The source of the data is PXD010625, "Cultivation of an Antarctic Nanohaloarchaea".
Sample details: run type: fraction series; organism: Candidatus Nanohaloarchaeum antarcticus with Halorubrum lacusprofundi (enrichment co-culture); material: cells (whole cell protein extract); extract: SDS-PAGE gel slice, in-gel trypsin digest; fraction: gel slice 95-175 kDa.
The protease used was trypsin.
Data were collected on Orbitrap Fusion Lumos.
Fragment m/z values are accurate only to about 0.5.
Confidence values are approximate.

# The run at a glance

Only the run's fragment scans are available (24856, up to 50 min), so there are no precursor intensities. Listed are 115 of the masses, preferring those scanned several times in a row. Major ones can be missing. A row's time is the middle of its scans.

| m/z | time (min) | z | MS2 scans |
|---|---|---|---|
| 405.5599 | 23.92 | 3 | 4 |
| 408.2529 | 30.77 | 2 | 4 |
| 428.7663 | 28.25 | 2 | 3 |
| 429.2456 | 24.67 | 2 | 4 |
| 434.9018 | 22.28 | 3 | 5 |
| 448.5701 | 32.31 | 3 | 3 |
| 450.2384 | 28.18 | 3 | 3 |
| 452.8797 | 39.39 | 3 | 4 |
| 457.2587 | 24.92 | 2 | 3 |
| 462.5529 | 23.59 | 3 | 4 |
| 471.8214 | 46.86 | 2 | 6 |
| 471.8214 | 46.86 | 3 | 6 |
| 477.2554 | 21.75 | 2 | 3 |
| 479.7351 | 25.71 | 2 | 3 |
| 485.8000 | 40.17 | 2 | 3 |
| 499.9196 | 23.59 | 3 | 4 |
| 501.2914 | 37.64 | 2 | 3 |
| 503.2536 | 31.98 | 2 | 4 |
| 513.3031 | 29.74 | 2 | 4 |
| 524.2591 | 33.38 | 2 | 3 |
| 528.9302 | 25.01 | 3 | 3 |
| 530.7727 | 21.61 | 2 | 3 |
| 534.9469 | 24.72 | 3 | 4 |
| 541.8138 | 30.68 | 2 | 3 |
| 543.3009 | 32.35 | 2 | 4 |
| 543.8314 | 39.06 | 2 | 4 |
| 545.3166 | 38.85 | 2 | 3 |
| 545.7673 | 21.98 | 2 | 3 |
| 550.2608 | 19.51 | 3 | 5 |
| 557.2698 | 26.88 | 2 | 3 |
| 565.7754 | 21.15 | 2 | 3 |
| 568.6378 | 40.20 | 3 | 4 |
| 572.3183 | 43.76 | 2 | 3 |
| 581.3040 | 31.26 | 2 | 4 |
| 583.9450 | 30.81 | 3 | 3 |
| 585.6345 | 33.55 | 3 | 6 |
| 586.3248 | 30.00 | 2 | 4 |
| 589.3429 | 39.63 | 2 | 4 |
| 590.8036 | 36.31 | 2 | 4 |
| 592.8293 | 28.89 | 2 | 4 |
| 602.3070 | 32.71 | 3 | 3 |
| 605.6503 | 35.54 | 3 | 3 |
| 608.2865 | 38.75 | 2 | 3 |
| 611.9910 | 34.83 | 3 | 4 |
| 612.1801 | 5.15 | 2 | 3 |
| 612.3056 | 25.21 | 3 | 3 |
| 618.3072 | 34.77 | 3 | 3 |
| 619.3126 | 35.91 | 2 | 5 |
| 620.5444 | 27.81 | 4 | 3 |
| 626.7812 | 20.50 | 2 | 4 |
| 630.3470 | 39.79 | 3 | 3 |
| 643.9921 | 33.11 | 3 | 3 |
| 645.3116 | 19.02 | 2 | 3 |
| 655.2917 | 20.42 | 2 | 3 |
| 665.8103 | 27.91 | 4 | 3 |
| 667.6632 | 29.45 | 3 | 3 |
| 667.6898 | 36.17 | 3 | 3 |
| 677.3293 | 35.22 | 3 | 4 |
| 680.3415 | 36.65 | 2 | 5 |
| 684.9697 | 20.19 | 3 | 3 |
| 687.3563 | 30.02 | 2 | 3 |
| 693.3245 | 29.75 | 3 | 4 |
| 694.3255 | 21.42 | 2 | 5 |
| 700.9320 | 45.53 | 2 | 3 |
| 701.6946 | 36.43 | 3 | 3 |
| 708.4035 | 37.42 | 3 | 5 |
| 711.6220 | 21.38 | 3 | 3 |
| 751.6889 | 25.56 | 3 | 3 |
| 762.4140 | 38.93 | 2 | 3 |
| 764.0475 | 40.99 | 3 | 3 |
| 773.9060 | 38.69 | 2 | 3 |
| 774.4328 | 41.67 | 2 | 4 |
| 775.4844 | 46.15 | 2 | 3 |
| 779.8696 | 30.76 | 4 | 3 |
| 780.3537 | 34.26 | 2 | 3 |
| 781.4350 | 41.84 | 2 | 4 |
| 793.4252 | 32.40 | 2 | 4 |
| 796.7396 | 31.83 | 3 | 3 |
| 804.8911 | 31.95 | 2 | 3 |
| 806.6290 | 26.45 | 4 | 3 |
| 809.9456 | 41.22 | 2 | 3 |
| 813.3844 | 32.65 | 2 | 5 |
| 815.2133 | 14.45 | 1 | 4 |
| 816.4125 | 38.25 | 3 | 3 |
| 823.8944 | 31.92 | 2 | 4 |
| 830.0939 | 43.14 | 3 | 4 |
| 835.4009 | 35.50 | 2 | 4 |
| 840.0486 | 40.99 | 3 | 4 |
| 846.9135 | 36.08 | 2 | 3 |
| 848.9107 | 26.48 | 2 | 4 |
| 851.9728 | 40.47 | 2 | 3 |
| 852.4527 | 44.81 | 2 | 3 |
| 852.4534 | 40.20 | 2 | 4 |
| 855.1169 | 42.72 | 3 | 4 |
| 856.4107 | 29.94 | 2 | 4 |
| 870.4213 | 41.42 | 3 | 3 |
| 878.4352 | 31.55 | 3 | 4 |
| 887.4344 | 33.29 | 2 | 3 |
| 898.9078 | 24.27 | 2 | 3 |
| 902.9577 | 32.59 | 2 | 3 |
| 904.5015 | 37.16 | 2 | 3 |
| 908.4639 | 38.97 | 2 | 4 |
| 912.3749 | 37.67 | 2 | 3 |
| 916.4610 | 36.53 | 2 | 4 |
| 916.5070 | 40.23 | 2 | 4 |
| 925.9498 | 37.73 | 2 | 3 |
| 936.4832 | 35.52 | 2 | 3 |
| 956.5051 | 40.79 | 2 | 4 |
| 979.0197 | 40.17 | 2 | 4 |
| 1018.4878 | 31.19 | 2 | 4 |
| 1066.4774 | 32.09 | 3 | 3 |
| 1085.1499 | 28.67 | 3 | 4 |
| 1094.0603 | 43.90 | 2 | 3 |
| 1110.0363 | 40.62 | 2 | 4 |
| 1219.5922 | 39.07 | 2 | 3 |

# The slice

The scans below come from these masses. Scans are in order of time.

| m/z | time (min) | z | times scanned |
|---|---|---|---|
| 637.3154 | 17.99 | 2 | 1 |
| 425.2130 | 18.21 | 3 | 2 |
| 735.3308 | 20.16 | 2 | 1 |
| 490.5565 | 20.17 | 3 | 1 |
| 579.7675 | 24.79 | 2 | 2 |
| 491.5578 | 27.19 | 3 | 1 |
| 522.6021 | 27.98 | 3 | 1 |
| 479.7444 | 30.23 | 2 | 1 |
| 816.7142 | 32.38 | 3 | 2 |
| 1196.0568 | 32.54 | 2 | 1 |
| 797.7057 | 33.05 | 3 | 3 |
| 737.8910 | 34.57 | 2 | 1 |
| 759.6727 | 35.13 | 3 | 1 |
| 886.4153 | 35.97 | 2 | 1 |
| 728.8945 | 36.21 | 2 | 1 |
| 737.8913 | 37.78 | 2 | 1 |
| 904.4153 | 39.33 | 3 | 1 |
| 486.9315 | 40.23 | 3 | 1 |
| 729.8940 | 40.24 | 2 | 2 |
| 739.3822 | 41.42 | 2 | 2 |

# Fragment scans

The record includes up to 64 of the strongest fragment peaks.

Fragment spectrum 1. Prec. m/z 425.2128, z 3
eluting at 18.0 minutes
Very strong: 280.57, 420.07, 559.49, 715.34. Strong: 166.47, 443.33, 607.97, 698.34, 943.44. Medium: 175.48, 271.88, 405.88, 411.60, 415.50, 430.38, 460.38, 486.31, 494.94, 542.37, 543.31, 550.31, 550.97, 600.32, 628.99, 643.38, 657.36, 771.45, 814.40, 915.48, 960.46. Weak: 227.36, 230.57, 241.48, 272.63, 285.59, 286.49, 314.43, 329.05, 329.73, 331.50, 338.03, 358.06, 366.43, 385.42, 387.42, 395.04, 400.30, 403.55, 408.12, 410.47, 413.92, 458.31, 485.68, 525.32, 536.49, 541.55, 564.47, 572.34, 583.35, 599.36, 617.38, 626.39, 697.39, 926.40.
Interpretation: REEAGGDVERR
Match probability: 0.99
Could also be: none
Matched peaks: {"y2^2": 166.47, "y4^2": 280.57, "y8^2": 430.38, "y3-NH3": 443.33, "y3": 460.38, "b4": 486.31, "y9^2": 494.94, "y4-NH3": 542.37, "b10^2 or y10-H2O^2": 550.31, "y4 or y10^2": 559.49, "b6-NH3": 583.35, "b6": 600.32, "y5-NH3": 657.36, "b7-NH3": 698.34, "b7": 715.34, "y7-NH3": 771.45, "b8": 814.40, "b9-NH3": 926.40, "b9": 943.44}

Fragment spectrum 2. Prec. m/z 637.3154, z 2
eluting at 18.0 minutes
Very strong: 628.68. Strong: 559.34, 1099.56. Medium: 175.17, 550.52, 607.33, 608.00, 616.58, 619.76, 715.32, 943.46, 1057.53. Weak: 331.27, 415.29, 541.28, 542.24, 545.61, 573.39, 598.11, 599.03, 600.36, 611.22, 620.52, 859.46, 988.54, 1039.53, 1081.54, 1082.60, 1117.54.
The same neutral mass as scan 1, at another charge and at about the same time. Recurring here: scan 1's b6, b7 and b9.
Interpretation: REEAGGDVERR
Match probability: 0.99
Could also be: none
Matched peaks: {"y1": 175.17, "y2": 331.27, "b3": 415.29, "y4": 559.34, "b6": 600.36, "prec-H2O^2": 628.68, "b7": 715.32, "y8": 859.46, "b9": 943.46, "y9": 988.54, "b10-H2O": 1081.54, "b10": 1099.56, "y10": 1117.54}

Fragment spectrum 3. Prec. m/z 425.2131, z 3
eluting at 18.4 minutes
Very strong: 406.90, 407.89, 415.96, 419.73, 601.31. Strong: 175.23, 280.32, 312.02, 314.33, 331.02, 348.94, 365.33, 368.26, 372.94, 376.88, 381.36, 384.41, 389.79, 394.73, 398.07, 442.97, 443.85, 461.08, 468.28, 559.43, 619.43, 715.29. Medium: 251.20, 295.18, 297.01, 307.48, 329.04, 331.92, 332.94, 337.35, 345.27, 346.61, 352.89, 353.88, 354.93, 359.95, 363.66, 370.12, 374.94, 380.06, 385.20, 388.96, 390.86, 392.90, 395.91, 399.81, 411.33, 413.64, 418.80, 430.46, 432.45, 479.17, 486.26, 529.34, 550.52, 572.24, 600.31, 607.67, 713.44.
The same precursor as scan 1 and at about the same time. Shared peaks include that scan's b4, b6, b7, y4^2 and y8^2.
Interpretation: REEAGGDVERR
Match probability: 0.98
Could also be: none
Matched peaks: {"y1": 175.23, "y4^2": 280.32, "y2": 331.02, "y7^2": 394.73, "y8^2": 430.46, "b4-H2O": 468.28, "b4": 486.26, "b10^2 or y10-H2O^2": 550.52, "y4 or y10^2": 559.43, "b6": 600.31, "b7": 715.29}

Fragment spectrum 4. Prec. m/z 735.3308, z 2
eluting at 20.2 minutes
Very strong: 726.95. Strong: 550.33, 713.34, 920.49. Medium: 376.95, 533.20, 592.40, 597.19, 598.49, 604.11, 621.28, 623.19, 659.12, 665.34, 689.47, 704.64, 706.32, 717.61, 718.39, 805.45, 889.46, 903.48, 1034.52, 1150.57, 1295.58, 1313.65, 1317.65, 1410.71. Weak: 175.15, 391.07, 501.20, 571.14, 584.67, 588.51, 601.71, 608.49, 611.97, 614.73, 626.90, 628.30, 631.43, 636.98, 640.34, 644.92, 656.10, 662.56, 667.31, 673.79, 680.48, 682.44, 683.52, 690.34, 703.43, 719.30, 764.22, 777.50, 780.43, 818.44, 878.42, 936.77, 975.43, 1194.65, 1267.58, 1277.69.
Interpretation: RYGTNNVDNC[Carbamidomethyl]TR
Match probability: 0.99
Could also be: none
Matched peaks: {"y1": 175.15, "y4-NH3": 533.20, "y4": 550.33, "b5": 592.40, "y5": 665.34, "b6": 706.32, "a7": 777.50, "b7": 805.45, "y7": 878.42, "b8-NH3": 903.48, "b8": 920.49, "y8-NH3": 975.43, "b9": 1034.52, "y10": 1150.57, "b10": 1194.65, "a11": 1267.58, "b11-H2O": 1277.69, "y11": 1313.65}

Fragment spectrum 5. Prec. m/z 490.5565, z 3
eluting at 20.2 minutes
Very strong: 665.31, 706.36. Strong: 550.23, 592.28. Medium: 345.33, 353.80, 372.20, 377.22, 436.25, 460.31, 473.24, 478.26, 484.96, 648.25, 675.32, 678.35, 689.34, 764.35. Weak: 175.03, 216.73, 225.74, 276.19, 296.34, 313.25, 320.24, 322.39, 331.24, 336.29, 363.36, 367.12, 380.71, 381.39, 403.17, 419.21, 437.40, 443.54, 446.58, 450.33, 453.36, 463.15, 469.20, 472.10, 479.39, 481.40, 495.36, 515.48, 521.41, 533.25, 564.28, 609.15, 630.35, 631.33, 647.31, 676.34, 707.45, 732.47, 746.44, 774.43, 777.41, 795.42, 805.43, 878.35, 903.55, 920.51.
The same neutral mass as scan 4, at another charge and at about the same time. The peaks in common include scan 4's b5, b6, b7, y4, y5 and y7.
Interpretation: RYGTNNVDNC[Carbamidomethyl]TR
Match probability: 0.99
Could also be: none
Matched peaks: {"y2": 276.19, "b2": 320.24, "b6^2": 353.80, "b3": 377.22, "y3-NH3": 419.21, "y3": 436.25, "y3 iso1": 437.40, "b4-H2O": 460.31, "b4": 478.26, "b4 iso1": 479.39, "y4-NH3": 533.25, "y4": 550.23, "a5": 564.28, "b5": 592.28, "y5-H2O": 647.31, "y5": 665.31, "a6": 678.35, "b6-NH3": 689.34, "b6": 706.36, "b6 iso1": 707.45, "y6": 764.35, "b7": 805.43, "y7": 878.35}

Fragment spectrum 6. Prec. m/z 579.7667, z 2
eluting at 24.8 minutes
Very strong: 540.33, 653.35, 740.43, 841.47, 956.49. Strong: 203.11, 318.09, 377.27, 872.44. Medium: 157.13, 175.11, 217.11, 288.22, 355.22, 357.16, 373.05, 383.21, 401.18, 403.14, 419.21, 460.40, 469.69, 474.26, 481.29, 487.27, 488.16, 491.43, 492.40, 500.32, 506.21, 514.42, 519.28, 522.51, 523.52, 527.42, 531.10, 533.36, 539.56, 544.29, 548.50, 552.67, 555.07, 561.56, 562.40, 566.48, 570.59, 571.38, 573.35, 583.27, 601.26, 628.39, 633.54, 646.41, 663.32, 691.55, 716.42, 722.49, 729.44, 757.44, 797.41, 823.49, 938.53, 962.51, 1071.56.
Interpretation: SDDTSLYTTR
Match probability: 0.99
Could also be: none
Matched peaks: {"y1-H2O": 157.13, "y1 or a2": 175.11, "b2": 203.11, "b3": 318.09, "y3": 377.27, "b4-H2O": 401.18, "b4": 419.21, "b5-H2O": 488.16, "b5": 506.21, "y4": 540.33, "prec-H2O^2": 570.59, "b6-H2O": 601.26, "y5": 653.35, "y6-H2O": 722.49, "y6": 740.43, "y7-H2O": 823.49, "y7": 841.47, "y8-H2O": 938.53, "y8": 956.49, "y9": 1071.56}

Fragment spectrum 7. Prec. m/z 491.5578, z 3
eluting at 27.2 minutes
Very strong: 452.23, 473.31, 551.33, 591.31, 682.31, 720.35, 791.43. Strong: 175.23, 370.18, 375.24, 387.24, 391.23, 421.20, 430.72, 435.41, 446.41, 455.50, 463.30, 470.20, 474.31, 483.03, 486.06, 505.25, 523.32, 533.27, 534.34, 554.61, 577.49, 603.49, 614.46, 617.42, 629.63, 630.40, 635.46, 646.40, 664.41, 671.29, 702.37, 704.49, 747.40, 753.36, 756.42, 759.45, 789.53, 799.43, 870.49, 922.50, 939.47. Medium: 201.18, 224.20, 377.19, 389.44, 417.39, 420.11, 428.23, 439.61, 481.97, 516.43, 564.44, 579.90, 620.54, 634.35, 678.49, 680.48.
Interpretation: HANEVMAEGFPDR
Match probability: 0.99
Could also be: none
Matched peaks: {"y1": 175.23, "y3-NH3": 370.18, "b7^2": 377.19, "y3": 387.24, "b4": 452.23, "b9^2": 470.20, "a5": 523.32, "b5-H2O": 533.27, "y4": 534.34, "b5": 551.33, "y5": 591.31, "b6": 682.31, "y6": 720.35, "b7": 753.36, "y7": 791.43, "y8": 922.50, "b9": 939.47}

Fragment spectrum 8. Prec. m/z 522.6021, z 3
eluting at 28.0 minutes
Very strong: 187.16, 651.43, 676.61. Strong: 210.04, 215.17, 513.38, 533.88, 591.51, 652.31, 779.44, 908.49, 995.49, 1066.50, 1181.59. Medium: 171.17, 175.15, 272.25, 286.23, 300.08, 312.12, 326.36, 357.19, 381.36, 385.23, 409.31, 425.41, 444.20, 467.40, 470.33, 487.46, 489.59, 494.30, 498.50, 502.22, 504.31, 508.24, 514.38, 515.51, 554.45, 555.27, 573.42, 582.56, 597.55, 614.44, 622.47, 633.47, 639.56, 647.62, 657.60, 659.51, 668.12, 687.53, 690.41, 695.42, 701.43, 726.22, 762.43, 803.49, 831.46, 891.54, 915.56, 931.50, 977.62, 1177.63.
Interpretation: TIGLDASEQPELHR
Match probability: 0.99
Could also be: none
Matched peaks: {"y1": 175.15, "a2": 187.16, "b2": 215.17, "b3": 272.25, "b6^2": 286.23, "y2": 312.12, "y5^2": 326.36, "b4": 385.23, "y3": 425.41, "y8^2": 498.50, "y9^2": 533.88, "y4": 554.45, "y10^2": 591.51, "y5-H2O": 633.47, "y5": 651.43, "y5 iso1": 652.31, "y12^2": 676.61, "b13-H2O^2": 687.53, "y6-NH3": 762.43, "y6": 779.44, "y7-NH3": 891.54, "y7": 908.49, "b9": 915.56, "y8": 995.49, "y9": 1066.50, "y10": 1181.59}

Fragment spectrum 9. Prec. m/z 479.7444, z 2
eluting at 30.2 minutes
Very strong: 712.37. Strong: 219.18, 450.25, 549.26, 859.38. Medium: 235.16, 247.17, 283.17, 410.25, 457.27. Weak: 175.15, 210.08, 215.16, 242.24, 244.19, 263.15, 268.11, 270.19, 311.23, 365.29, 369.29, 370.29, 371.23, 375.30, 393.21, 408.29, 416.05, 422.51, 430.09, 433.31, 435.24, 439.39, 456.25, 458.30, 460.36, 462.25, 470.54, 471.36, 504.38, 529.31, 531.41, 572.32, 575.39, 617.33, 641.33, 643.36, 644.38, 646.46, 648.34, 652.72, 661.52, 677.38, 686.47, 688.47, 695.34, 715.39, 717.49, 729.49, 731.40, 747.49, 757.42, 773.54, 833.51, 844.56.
Interpretation: VFYVGMSR
Match probability: 0.99
Could also be: none
Matched peaks: {"y1": 175.15, "a2": 219.18, "b2": 247.17, "y3": 393.21, "b3": 410.25, "y4-NH3": 433.31, "y4": 450.25, "y5": 549.26, "y6-NH3": 695.34, "y6": 712.37, "y7": 859.38}

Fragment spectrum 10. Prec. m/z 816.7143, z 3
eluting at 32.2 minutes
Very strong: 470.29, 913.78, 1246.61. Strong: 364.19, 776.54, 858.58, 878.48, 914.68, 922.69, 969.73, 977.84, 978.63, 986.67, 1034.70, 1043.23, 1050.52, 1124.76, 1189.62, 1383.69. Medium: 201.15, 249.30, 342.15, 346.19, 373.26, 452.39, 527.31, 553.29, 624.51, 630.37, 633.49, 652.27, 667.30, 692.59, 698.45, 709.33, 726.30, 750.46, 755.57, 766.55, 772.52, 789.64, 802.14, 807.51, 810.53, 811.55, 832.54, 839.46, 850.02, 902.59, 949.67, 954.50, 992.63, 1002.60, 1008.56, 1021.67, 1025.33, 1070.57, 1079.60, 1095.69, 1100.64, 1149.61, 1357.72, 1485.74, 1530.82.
Interpretation: EAYLQQNAFHPVD[Carbamidomethyl]TFC[Carbamidomethyl]PPEK
Match probability: 0.75
Could also be: none
Matched peaks: {"b2": 201.15, "b3-H2O": 346.19, "b3": 364.19, "y3": 373.26, "y4-H2O": 452.39, "y4": 470.29, "y5": 630.37, "y11^2": 692.59, "y18^3": 750.46, "y14^2": 858.58, "y7": 878.48, "y15^2": 922.69, "y16^2": 986.67, "y17^2": 1043.23, "y8": 1050.52, "y18^2": 1124.76, "y9": 1149.61, "y10": 1246.61, "y11": 1383.69, "y12": 1530.82}

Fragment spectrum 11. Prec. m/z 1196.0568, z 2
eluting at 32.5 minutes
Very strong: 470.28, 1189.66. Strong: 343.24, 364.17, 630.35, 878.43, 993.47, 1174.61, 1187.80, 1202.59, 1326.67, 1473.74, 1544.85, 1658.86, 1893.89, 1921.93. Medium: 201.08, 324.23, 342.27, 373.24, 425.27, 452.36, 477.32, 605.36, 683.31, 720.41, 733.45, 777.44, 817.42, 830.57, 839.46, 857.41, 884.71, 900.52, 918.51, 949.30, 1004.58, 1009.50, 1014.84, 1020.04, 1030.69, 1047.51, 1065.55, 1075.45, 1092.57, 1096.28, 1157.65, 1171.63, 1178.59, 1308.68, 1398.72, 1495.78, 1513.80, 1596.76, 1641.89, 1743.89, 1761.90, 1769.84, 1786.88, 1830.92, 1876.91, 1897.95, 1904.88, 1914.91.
Interpretation: EAYLQQNAFHPVDTFC[Carbamidomethyl]PPEK
Match probability: 0.99
Could also be: none
Matched peaks: {"b2": 201.08, "b3": 364.17, "y3": 373.24, "y4-H2O": 452.36, "y4": 470.28, "b4": 477.32, "b5": 605.36, "y5": 630.35, "b6": 733.45, "y6": 777.44, "y7": 878.43, "b8-H2O": 900.52, "b8": 918.51, "y8": 993.47, "y17^2": 1014.84, "b9-H2O": 1047.51, "b9": 1065.55, "y9-NH3": 1075.45, "y9": 1092.57, "y18^2": 1096.28, "y10-H2O": 1171.63, "a10": 1174.61, "y10": 1189.66, "b10": 1202.59, "y11-H2O": 1308.68, "y11": 1326.67, "b12": 1398.72, "y12": 1473.74, "b13-H2O": 1495.78, "b13": 1513.80, "y13": 1544.85, "b14-H2O": 1596.76, "y14-NH3": 1641.89, "y14": 1658.86, "b15-H2O": 1743.89, "b15": 1761.90, "y15-NH3": 1769.84, "y15": 1786.88, "a16": 1893.89, "y16-NH3": 1897.95, "b16-NH3": 1904.88, "y16": 1914.91, "b16": 1921.93}

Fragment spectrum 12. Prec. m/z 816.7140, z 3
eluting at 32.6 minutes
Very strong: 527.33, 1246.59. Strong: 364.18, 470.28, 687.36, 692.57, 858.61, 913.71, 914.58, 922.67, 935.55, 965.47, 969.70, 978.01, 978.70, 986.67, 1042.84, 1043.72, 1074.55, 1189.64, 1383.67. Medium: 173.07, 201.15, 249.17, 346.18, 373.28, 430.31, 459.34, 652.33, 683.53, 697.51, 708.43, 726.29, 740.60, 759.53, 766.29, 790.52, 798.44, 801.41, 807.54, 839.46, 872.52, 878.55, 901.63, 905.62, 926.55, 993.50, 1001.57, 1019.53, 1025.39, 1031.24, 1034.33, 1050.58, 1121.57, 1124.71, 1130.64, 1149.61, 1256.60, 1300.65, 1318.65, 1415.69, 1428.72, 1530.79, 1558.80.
Against scan 11, the neutral mass is about 57.02 Da heavier. The peaks in common include scan 11's b2 and b3. Shifted by that mass: scan 11's y3 to 430.31, y4 to 527.33, y5 to 687.36, y7 to 935.55, y8 to 1050.58.
Interpretation: EAYLQQNAFHPVDTFC[Carbamidomethyl]PPE[Carbamidomethyl]K
Match probability: 0.70
Could also be: none
Matched peaks: {"a2": 173.07, "b2": 201.15, "b3-H2O": 346.18, "b3": 364.18, "y3": 430.31, "b4-H2O": 459.34, "y4": 527.33, "y11-H2O^2": 683.53, "y5": 687.36, "y11^2": 692.57, "y12^2": 766.29, "y13^2": 801.41, "y14^2": 858.61, "b15-H2O^2": 872.52, "y15-H2O^2": 913.71, "y15^2": 922.67, "y7": 935.55, "y16^2": 986.67, "y17^2": 1042.84, "y8": 1050.58, "y18^2": 1124.71, "y9": 1149.61, "y10": 1246.59, "y11": 1383.67, "y12": 1530.79}

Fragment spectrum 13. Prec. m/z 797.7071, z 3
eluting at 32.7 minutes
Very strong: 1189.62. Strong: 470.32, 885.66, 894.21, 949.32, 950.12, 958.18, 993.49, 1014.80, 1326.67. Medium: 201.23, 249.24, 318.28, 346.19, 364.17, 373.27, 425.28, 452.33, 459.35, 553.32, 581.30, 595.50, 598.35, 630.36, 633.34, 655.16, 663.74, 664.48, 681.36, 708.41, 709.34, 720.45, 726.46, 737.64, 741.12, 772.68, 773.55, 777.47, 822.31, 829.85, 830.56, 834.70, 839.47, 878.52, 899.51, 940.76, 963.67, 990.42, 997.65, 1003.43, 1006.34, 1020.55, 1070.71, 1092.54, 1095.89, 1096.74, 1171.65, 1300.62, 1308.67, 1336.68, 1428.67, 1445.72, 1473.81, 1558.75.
The same neutral mass as scan 11, in a different charge state and at about the same time. Recurring here: that scan's y6, y7, y8, y9, y10, y11, y12 and y17^2.
Interpretation: EAYLQQNAFHPVDTFC[Carbamidomethyl]PPEK
Match probability: 0.99
Could also be: none
Matched peaks: {"b2": 201.23, "b3-H2O": 346.19, "b3": 364.17, "y3": 373.27, "y4-H2O": 452.33, "b4-H2O": 459.35, "y4": 470.32, "y10^2": 595.50, "y5": 630.36, "y11^2": 663.74, "y12^2": 737.64, "y6": 777.47, "y14^2": 829.85, "y7": 878.52, "y15^2": 894.21, "y16^2": 958.18, "y8": 993.49, "y17^2": 1014.80, "y9": 1092.54, "y10-H2O": 1171.65, "y10": 1189.62, "y11-H2O": 1308.67, "y11": 1326.67, "y12": 1473.81}

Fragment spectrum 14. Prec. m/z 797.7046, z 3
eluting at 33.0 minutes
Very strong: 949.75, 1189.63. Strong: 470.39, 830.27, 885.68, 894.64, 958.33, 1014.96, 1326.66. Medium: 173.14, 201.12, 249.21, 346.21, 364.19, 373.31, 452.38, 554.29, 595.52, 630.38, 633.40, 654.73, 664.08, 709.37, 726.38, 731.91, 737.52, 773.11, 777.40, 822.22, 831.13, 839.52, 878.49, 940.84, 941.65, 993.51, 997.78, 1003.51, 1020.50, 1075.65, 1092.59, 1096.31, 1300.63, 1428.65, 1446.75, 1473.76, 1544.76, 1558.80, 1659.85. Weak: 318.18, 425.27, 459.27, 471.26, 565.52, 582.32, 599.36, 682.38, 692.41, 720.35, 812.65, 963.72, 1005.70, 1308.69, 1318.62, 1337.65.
The same neutral mass as scan 11, in a different charge state. The peaks in common include that scan's y8, y9, y10, y11, y12, y13, y17^2 and y18^2.
Interpretation: EAYLQQNAFHPVDTFC[Carbamidomethyl]PPEK
Match probability: 0.99
Could also be: none
Matched peaks: {"a2": 173.14, "b2": 201.12, "b3-H2O": 346.21, "b3": 364.19, "y3": 373.31, "y4-H2O": 452.38, "b4-H2O": 459.27, "y4": 470.39, "y4 iso1": 471.26, "y10^2": 595.52, "y5": 630.38, "y11^2": 664.08, "y12^2": 737.52, "y13^2": 773.11, "y6": 777.40, "y14^2": 830.27, "y7": 878.49, "y16^2": 958.33, "y8": 993.51, "y17-H2O^2": 1005.70, "y17^2": 1014.96, "y9": 1092.59, "y18^2": 1096.31, "y10": 1189.63, "y11-H2O": 1308.69, "y11": 1326.66, "y12": 1473.76, "y13": 1544.76}

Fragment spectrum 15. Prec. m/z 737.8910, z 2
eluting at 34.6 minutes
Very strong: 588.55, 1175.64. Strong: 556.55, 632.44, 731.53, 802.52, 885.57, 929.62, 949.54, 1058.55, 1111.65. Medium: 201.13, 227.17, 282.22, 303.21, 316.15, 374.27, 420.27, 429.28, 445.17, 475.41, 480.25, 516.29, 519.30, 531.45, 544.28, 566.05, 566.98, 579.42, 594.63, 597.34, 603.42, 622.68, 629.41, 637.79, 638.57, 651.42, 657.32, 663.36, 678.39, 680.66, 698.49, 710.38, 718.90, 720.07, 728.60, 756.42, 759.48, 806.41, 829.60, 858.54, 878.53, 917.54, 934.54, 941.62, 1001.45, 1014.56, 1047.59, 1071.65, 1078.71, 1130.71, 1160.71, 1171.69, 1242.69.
Interpretation: LSVPEM[Oxidation]AVLVGGMR
Match probability: 0.99
Could also be: none
Matched peaks: {"b2": 201.13, "b3-H2O": 282.22, "y4": 420.27, "y9^2": 475.41, "y5": 519.30, "y11-H2O^2": 579.42, "y11^2": 588.55, "y6": 632.44, "y7": 731.53, "y8": 802.52, "y9": 949.54, "y10": 1078.71, "y11": 1175.64}

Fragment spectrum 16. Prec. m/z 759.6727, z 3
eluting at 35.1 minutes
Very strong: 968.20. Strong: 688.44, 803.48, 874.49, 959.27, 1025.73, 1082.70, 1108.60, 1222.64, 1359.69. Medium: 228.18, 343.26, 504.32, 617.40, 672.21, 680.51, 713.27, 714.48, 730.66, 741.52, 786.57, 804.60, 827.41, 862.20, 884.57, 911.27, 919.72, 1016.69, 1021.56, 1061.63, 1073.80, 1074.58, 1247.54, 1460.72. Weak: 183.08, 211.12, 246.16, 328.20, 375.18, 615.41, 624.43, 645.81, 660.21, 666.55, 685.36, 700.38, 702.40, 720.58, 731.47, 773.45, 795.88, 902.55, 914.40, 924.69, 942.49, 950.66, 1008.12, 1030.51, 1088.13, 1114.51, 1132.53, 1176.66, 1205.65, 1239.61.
Interpretation: LNDPDDFTHNSFADALEEAR
Match probability: 0.99
Could also be: none
Matched peaks: {"b2-NH3": 211.12, "y2": 246.16, "b3": 343.26, "y3": 375.18, "y4": 504.32, "y5": 617.40, "y12^2": 680.51, "y6": 688.44, "b12^2": 702.40, "y7": 803.48, "y15^2": 862.20, "y8": 874.49, "y16^2": 919.72, "y17-H2O^2": 959.27, "y17^2": 968.20, "b18^2 or y18-H2O^2": 1016.69, "y9": 1021.56, "y18^2": 1025.73, "y19^2": 1082.70, "y10": 1108.60, "y11-NH3": 1205.65, "y11": 1222.64, "y12": 1359.69, "y13": 1460.72}

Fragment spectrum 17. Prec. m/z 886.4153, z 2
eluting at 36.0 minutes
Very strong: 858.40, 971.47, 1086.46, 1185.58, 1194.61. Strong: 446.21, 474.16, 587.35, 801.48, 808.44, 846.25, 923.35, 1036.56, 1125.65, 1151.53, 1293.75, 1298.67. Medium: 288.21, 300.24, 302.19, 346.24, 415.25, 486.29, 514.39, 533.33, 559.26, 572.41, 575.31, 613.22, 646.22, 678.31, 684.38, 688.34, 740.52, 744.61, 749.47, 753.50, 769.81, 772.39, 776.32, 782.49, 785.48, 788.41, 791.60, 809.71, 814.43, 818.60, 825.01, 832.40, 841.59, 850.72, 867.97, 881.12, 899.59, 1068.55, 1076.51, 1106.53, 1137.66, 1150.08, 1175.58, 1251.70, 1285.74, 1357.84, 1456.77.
Interpretation: TADWIVDLGPEGGDGGGR
Match probability: 0.99
Could also be: none
Matched peaks: {"b3": 288.21, "y4": 346.24, "a4": 446.21, "b4": 474.16, "y11^2": 486.29, "a5": 559.26, "y7": 575.31, "b5": 587.35, "y9 or b7": 801.48, "y10": 858.40, "y11": 971.47, "b10": 1068.55, "y12": 1086.46, "y13": 1185.58, "y14": 1298.67}

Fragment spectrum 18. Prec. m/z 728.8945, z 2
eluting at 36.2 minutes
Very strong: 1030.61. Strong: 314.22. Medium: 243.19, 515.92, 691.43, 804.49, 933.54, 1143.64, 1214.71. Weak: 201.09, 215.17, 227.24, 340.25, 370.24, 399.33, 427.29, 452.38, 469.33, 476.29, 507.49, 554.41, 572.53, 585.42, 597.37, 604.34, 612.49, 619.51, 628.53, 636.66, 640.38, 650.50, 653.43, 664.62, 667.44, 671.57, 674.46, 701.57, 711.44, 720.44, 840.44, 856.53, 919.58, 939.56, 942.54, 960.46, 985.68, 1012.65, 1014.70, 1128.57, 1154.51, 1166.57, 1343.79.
Interpretation: IEALPELSQGMLR
Match probability: 0.99
Could also be: none
Matched peaks: {"a2": 215.17, "b2": 243.19, "b3": 314.22, "a4": 399.33, "b4": 427.29, "y9^2": 515.92, "y5": 604.34, "b6": 653.43, "y6": 691.43, "y7": 804.49, "y8": 933.54, "y9-H2O": 1012.65, "y9": 1030.61, "y10": 1143.64, "y11": 1214.71}

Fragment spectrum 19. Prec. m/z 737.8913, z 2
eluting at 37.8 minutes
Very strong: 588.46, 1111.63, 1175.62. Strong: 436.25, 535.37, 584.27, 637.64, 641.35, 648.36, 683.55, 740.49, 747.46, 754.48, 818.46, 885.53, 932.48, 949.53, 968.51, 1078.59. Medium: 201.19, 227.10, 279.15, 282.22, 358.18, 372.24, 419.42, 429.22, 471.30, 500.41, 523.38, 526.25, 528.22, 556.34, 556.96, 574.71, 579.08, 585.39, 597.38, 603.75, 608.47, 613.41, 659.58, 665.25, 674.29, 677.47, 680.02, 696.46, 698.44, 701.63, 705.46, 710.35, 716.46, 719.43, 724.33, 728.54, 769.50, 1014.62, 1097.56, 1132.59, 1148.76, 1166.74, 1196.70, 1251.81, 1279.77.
Same precursor as scan 15, but 3 min later. A modification may sit on another residue here, which would move the fragments between the two sites. Shared peaks include that scan's b2, y9, y10, y11 and y11^2.
Interpretation: LSVPEMAVLVGGM[Oxidation]R
Match probability: 0.99
Could also be: none
Matched peaks: {"b2": 201.19, "b3-H2O": 282.22, "y4": 436.25, "b5": 526.25, "y5": 535.37, "y11^2": 588.46, "y6": 648.36, "b7-H2O": 710.35, "b7": 728.54, "y7": 747.46, "y8": 818.46, "y9-NH3": 932.48, "y9": 949.53, "y10": 1078.59, "y11": 1175.62}

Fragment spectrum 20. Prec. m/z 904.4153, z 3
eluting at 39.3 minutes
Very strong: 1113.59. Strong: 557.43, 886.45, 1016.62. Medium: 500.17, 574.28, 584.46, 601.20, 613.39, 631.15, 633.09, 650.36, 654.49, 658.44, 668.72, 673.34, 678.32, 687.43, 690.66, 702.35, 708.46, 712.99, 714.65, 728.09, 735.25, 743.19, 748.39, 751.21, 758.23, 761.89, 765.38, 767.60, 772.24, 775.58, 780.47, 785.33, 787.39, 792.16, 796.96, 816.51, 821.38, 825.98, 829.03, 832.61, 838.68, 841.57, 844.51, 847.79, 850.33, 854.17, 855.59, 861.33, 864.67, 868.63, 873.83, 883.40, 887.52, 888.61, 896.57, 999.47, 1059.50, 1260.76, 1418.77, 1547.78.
Interpretation: ESDADLAVDTFEGTFPEAEQEALAR
Match probability: 0.90
Could also be: none
Matched peaks: {"b5-H2O": 500.17, "y10^2": 557.43, "b6-H2O": 613.39, "y11^2 or b6": 631.15, "y6": 687.43, "b7": 702.35, "y7": 816.51, "y8": 887.52, "y8 iso1": 888.61, "y9": 1016.62, "y10": 1113.59, "y11": 1260.76, "y13": 1418.77, "y14": 1547.78}

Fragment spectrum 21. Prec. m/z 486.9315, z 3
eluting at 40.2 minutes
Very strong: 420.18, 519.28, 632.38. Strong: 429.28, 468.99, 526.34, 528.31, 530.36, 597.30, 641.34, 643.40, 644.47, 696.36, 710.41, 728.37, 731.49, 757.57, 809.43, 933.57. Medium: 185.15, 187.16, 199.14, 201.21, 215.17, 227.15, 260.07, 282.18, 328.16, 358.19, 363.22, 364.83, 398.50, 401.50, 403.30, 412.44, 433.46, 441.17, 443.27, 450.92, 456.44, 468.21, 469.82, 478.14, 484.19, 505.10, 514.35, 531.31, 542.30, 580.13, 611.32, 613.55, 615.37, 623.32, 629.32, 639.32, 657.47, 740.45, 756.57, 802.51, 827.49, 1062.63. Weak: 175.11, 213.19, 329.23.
Relative to scan 15, the neutral mass is about 15.99 Da lighter. Shared peaks include that scan's b2, y4, y5, y6, y7 and y8. Shifted by that mass: scan 15's y9 to 933.57, y10 to 1062.63.
Interpretation: LSVPEMAVLVGGMR
Match probability: 0.99
Could also be: none
Matched peaks: {"y1": 175.11, "b2": 201.21, "b3-H2O": 282.18, "y3": 363.22, "b7^2": 364.83, "y4-NH3": 403.30, "y4": 420.18, "y5": 519.28, "b5": 526.34, "y6-NH3": 615.37, "y6": 632.38, "b6-H2O": 639.32, "b6": 657.47, "b7-H2O": 710.41, "b7": 728.37, "y7": 731.49, "y8": 802.51, "b8-H2O": 809.43, "b8": 827.49, "y9": 933.57, "y10": 1062.63}

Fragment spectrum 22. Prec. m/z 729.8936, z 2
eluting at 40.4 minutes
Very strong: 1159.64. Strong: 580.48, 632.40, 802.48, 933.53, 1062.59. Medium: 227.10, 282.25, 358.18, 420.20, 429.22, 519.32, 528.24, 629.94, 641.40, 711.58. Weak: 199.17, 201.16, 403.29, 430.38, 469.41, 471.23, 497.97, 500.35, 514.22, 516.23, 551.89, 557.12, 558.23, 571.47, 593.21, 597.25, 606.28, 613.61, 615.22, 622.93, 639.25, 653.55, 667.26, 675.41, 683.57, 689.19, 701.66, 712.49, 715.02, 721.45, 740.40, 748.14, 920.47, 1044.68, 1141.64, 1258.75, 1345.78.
The same neutral mass as scan 21, at another charge and at about the same time. Recurring here: scan 21's b2, y4, y5, y6, y8, y9 and y10.
Interpretation: LSVPEMAVLVGGMR
Match probability: 0.99
Could also be: none
Matched peaks: {"b2": 201.16, "b3-H2O": 282.25, "y4": 420.20, "y5": 519.32, "y11-H2O^2": 571.47, "y11^2": 580.48, "y12^2": 629.94, "y6": 632.40, "y8": 802.48, "y9": 933.53, "y10-H2O": 1044.68, "y10": 1062.59, "y11": 1159.64, "y12": 1258.75, "y13": 1345.78}

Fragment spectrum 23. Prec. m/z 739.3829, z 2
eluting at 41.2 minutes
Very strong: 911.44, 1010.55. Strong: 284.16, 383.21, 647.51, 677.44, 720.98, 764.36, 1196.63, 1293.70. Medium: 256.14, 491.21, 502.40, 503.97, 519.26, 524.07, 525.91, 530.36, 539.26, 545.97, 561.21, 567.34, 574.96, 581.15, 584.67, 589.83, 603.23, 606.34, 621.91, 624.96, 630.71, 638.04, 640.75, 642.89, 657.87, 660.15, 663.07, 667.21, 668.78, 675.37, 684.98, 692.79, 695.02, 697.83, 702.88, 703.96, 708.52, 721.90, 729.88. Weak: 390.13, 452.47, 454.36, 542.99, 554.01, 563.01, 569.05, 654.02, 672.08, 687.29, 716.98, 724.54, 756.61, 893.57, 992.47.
Interpretation: AIPWVFSWTQSR
Match probability: 0.99
Could also be: none
Matched peaks: {"y3": 390.13, "y4": 491.21, "b5": 567.34, "y10^2": 647.51, "y5": 677.44, "y6": 764.36, "y7": 911.44, "y8-H2O": 992.47, "y8": 1010.55, "y9": 1196.63, "y10": 1293.70}

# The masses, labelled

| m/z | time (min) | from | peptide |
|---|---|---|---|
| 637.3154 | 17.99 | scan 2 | REEAGGDVERR |
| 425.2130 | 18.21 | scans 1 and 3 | REEAGGDVERR |
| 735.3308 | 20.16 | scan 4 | RYGTNNVDNC[Carbamidomethyl]TR |
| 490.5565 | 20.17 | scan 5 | RYGTNNVDNC[Carbamidomethyl]TR |
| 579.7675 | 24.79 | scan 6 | SDDTSLYTTR |
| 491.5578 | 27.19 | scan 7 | HANEVMAEGFPDR |
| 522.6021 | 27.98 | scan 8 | TIGLDASEQPELHR |
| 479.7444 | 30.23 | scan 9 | VFYVGMSR |
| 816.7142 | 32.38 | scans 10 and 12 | EAYLQQNAFHPVD[Carbamidomethyl]TFC[Carbamidomethyl]PPEK (uncertain) |
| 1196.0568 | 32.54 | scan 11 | EAYLQQNAFHPVDTFC[Carbamidomethyl]PPEK |
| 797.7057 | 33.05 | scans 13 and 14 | EAYLQQNAFHPVDTFC[Carbamidomethyl]PPEK |
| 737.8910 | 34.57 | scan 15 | LSVPEM[Oxidation]AVLVGGMR |
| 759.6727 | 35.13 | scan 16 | LNDPDDFTHNSFADALEEAR |
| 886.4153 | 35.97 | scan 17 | TADWIVDLGPEGGDGGGR |
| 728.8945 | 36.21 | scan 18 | IEALPELSQGMLR |
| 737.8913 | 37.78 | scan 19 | LSVPEMAVLVGGM[Oxidation]R |
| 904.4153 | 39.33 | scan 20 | ESDADLAVDTFEGTFPEAEQEALAR |
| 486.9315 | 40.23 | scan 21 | LSVPEMAVLVGGMR |
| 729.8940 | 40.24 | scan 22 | LSVPEMAVLVGGMR |
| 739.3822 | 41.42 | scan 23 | AIPWVFSWTQSR |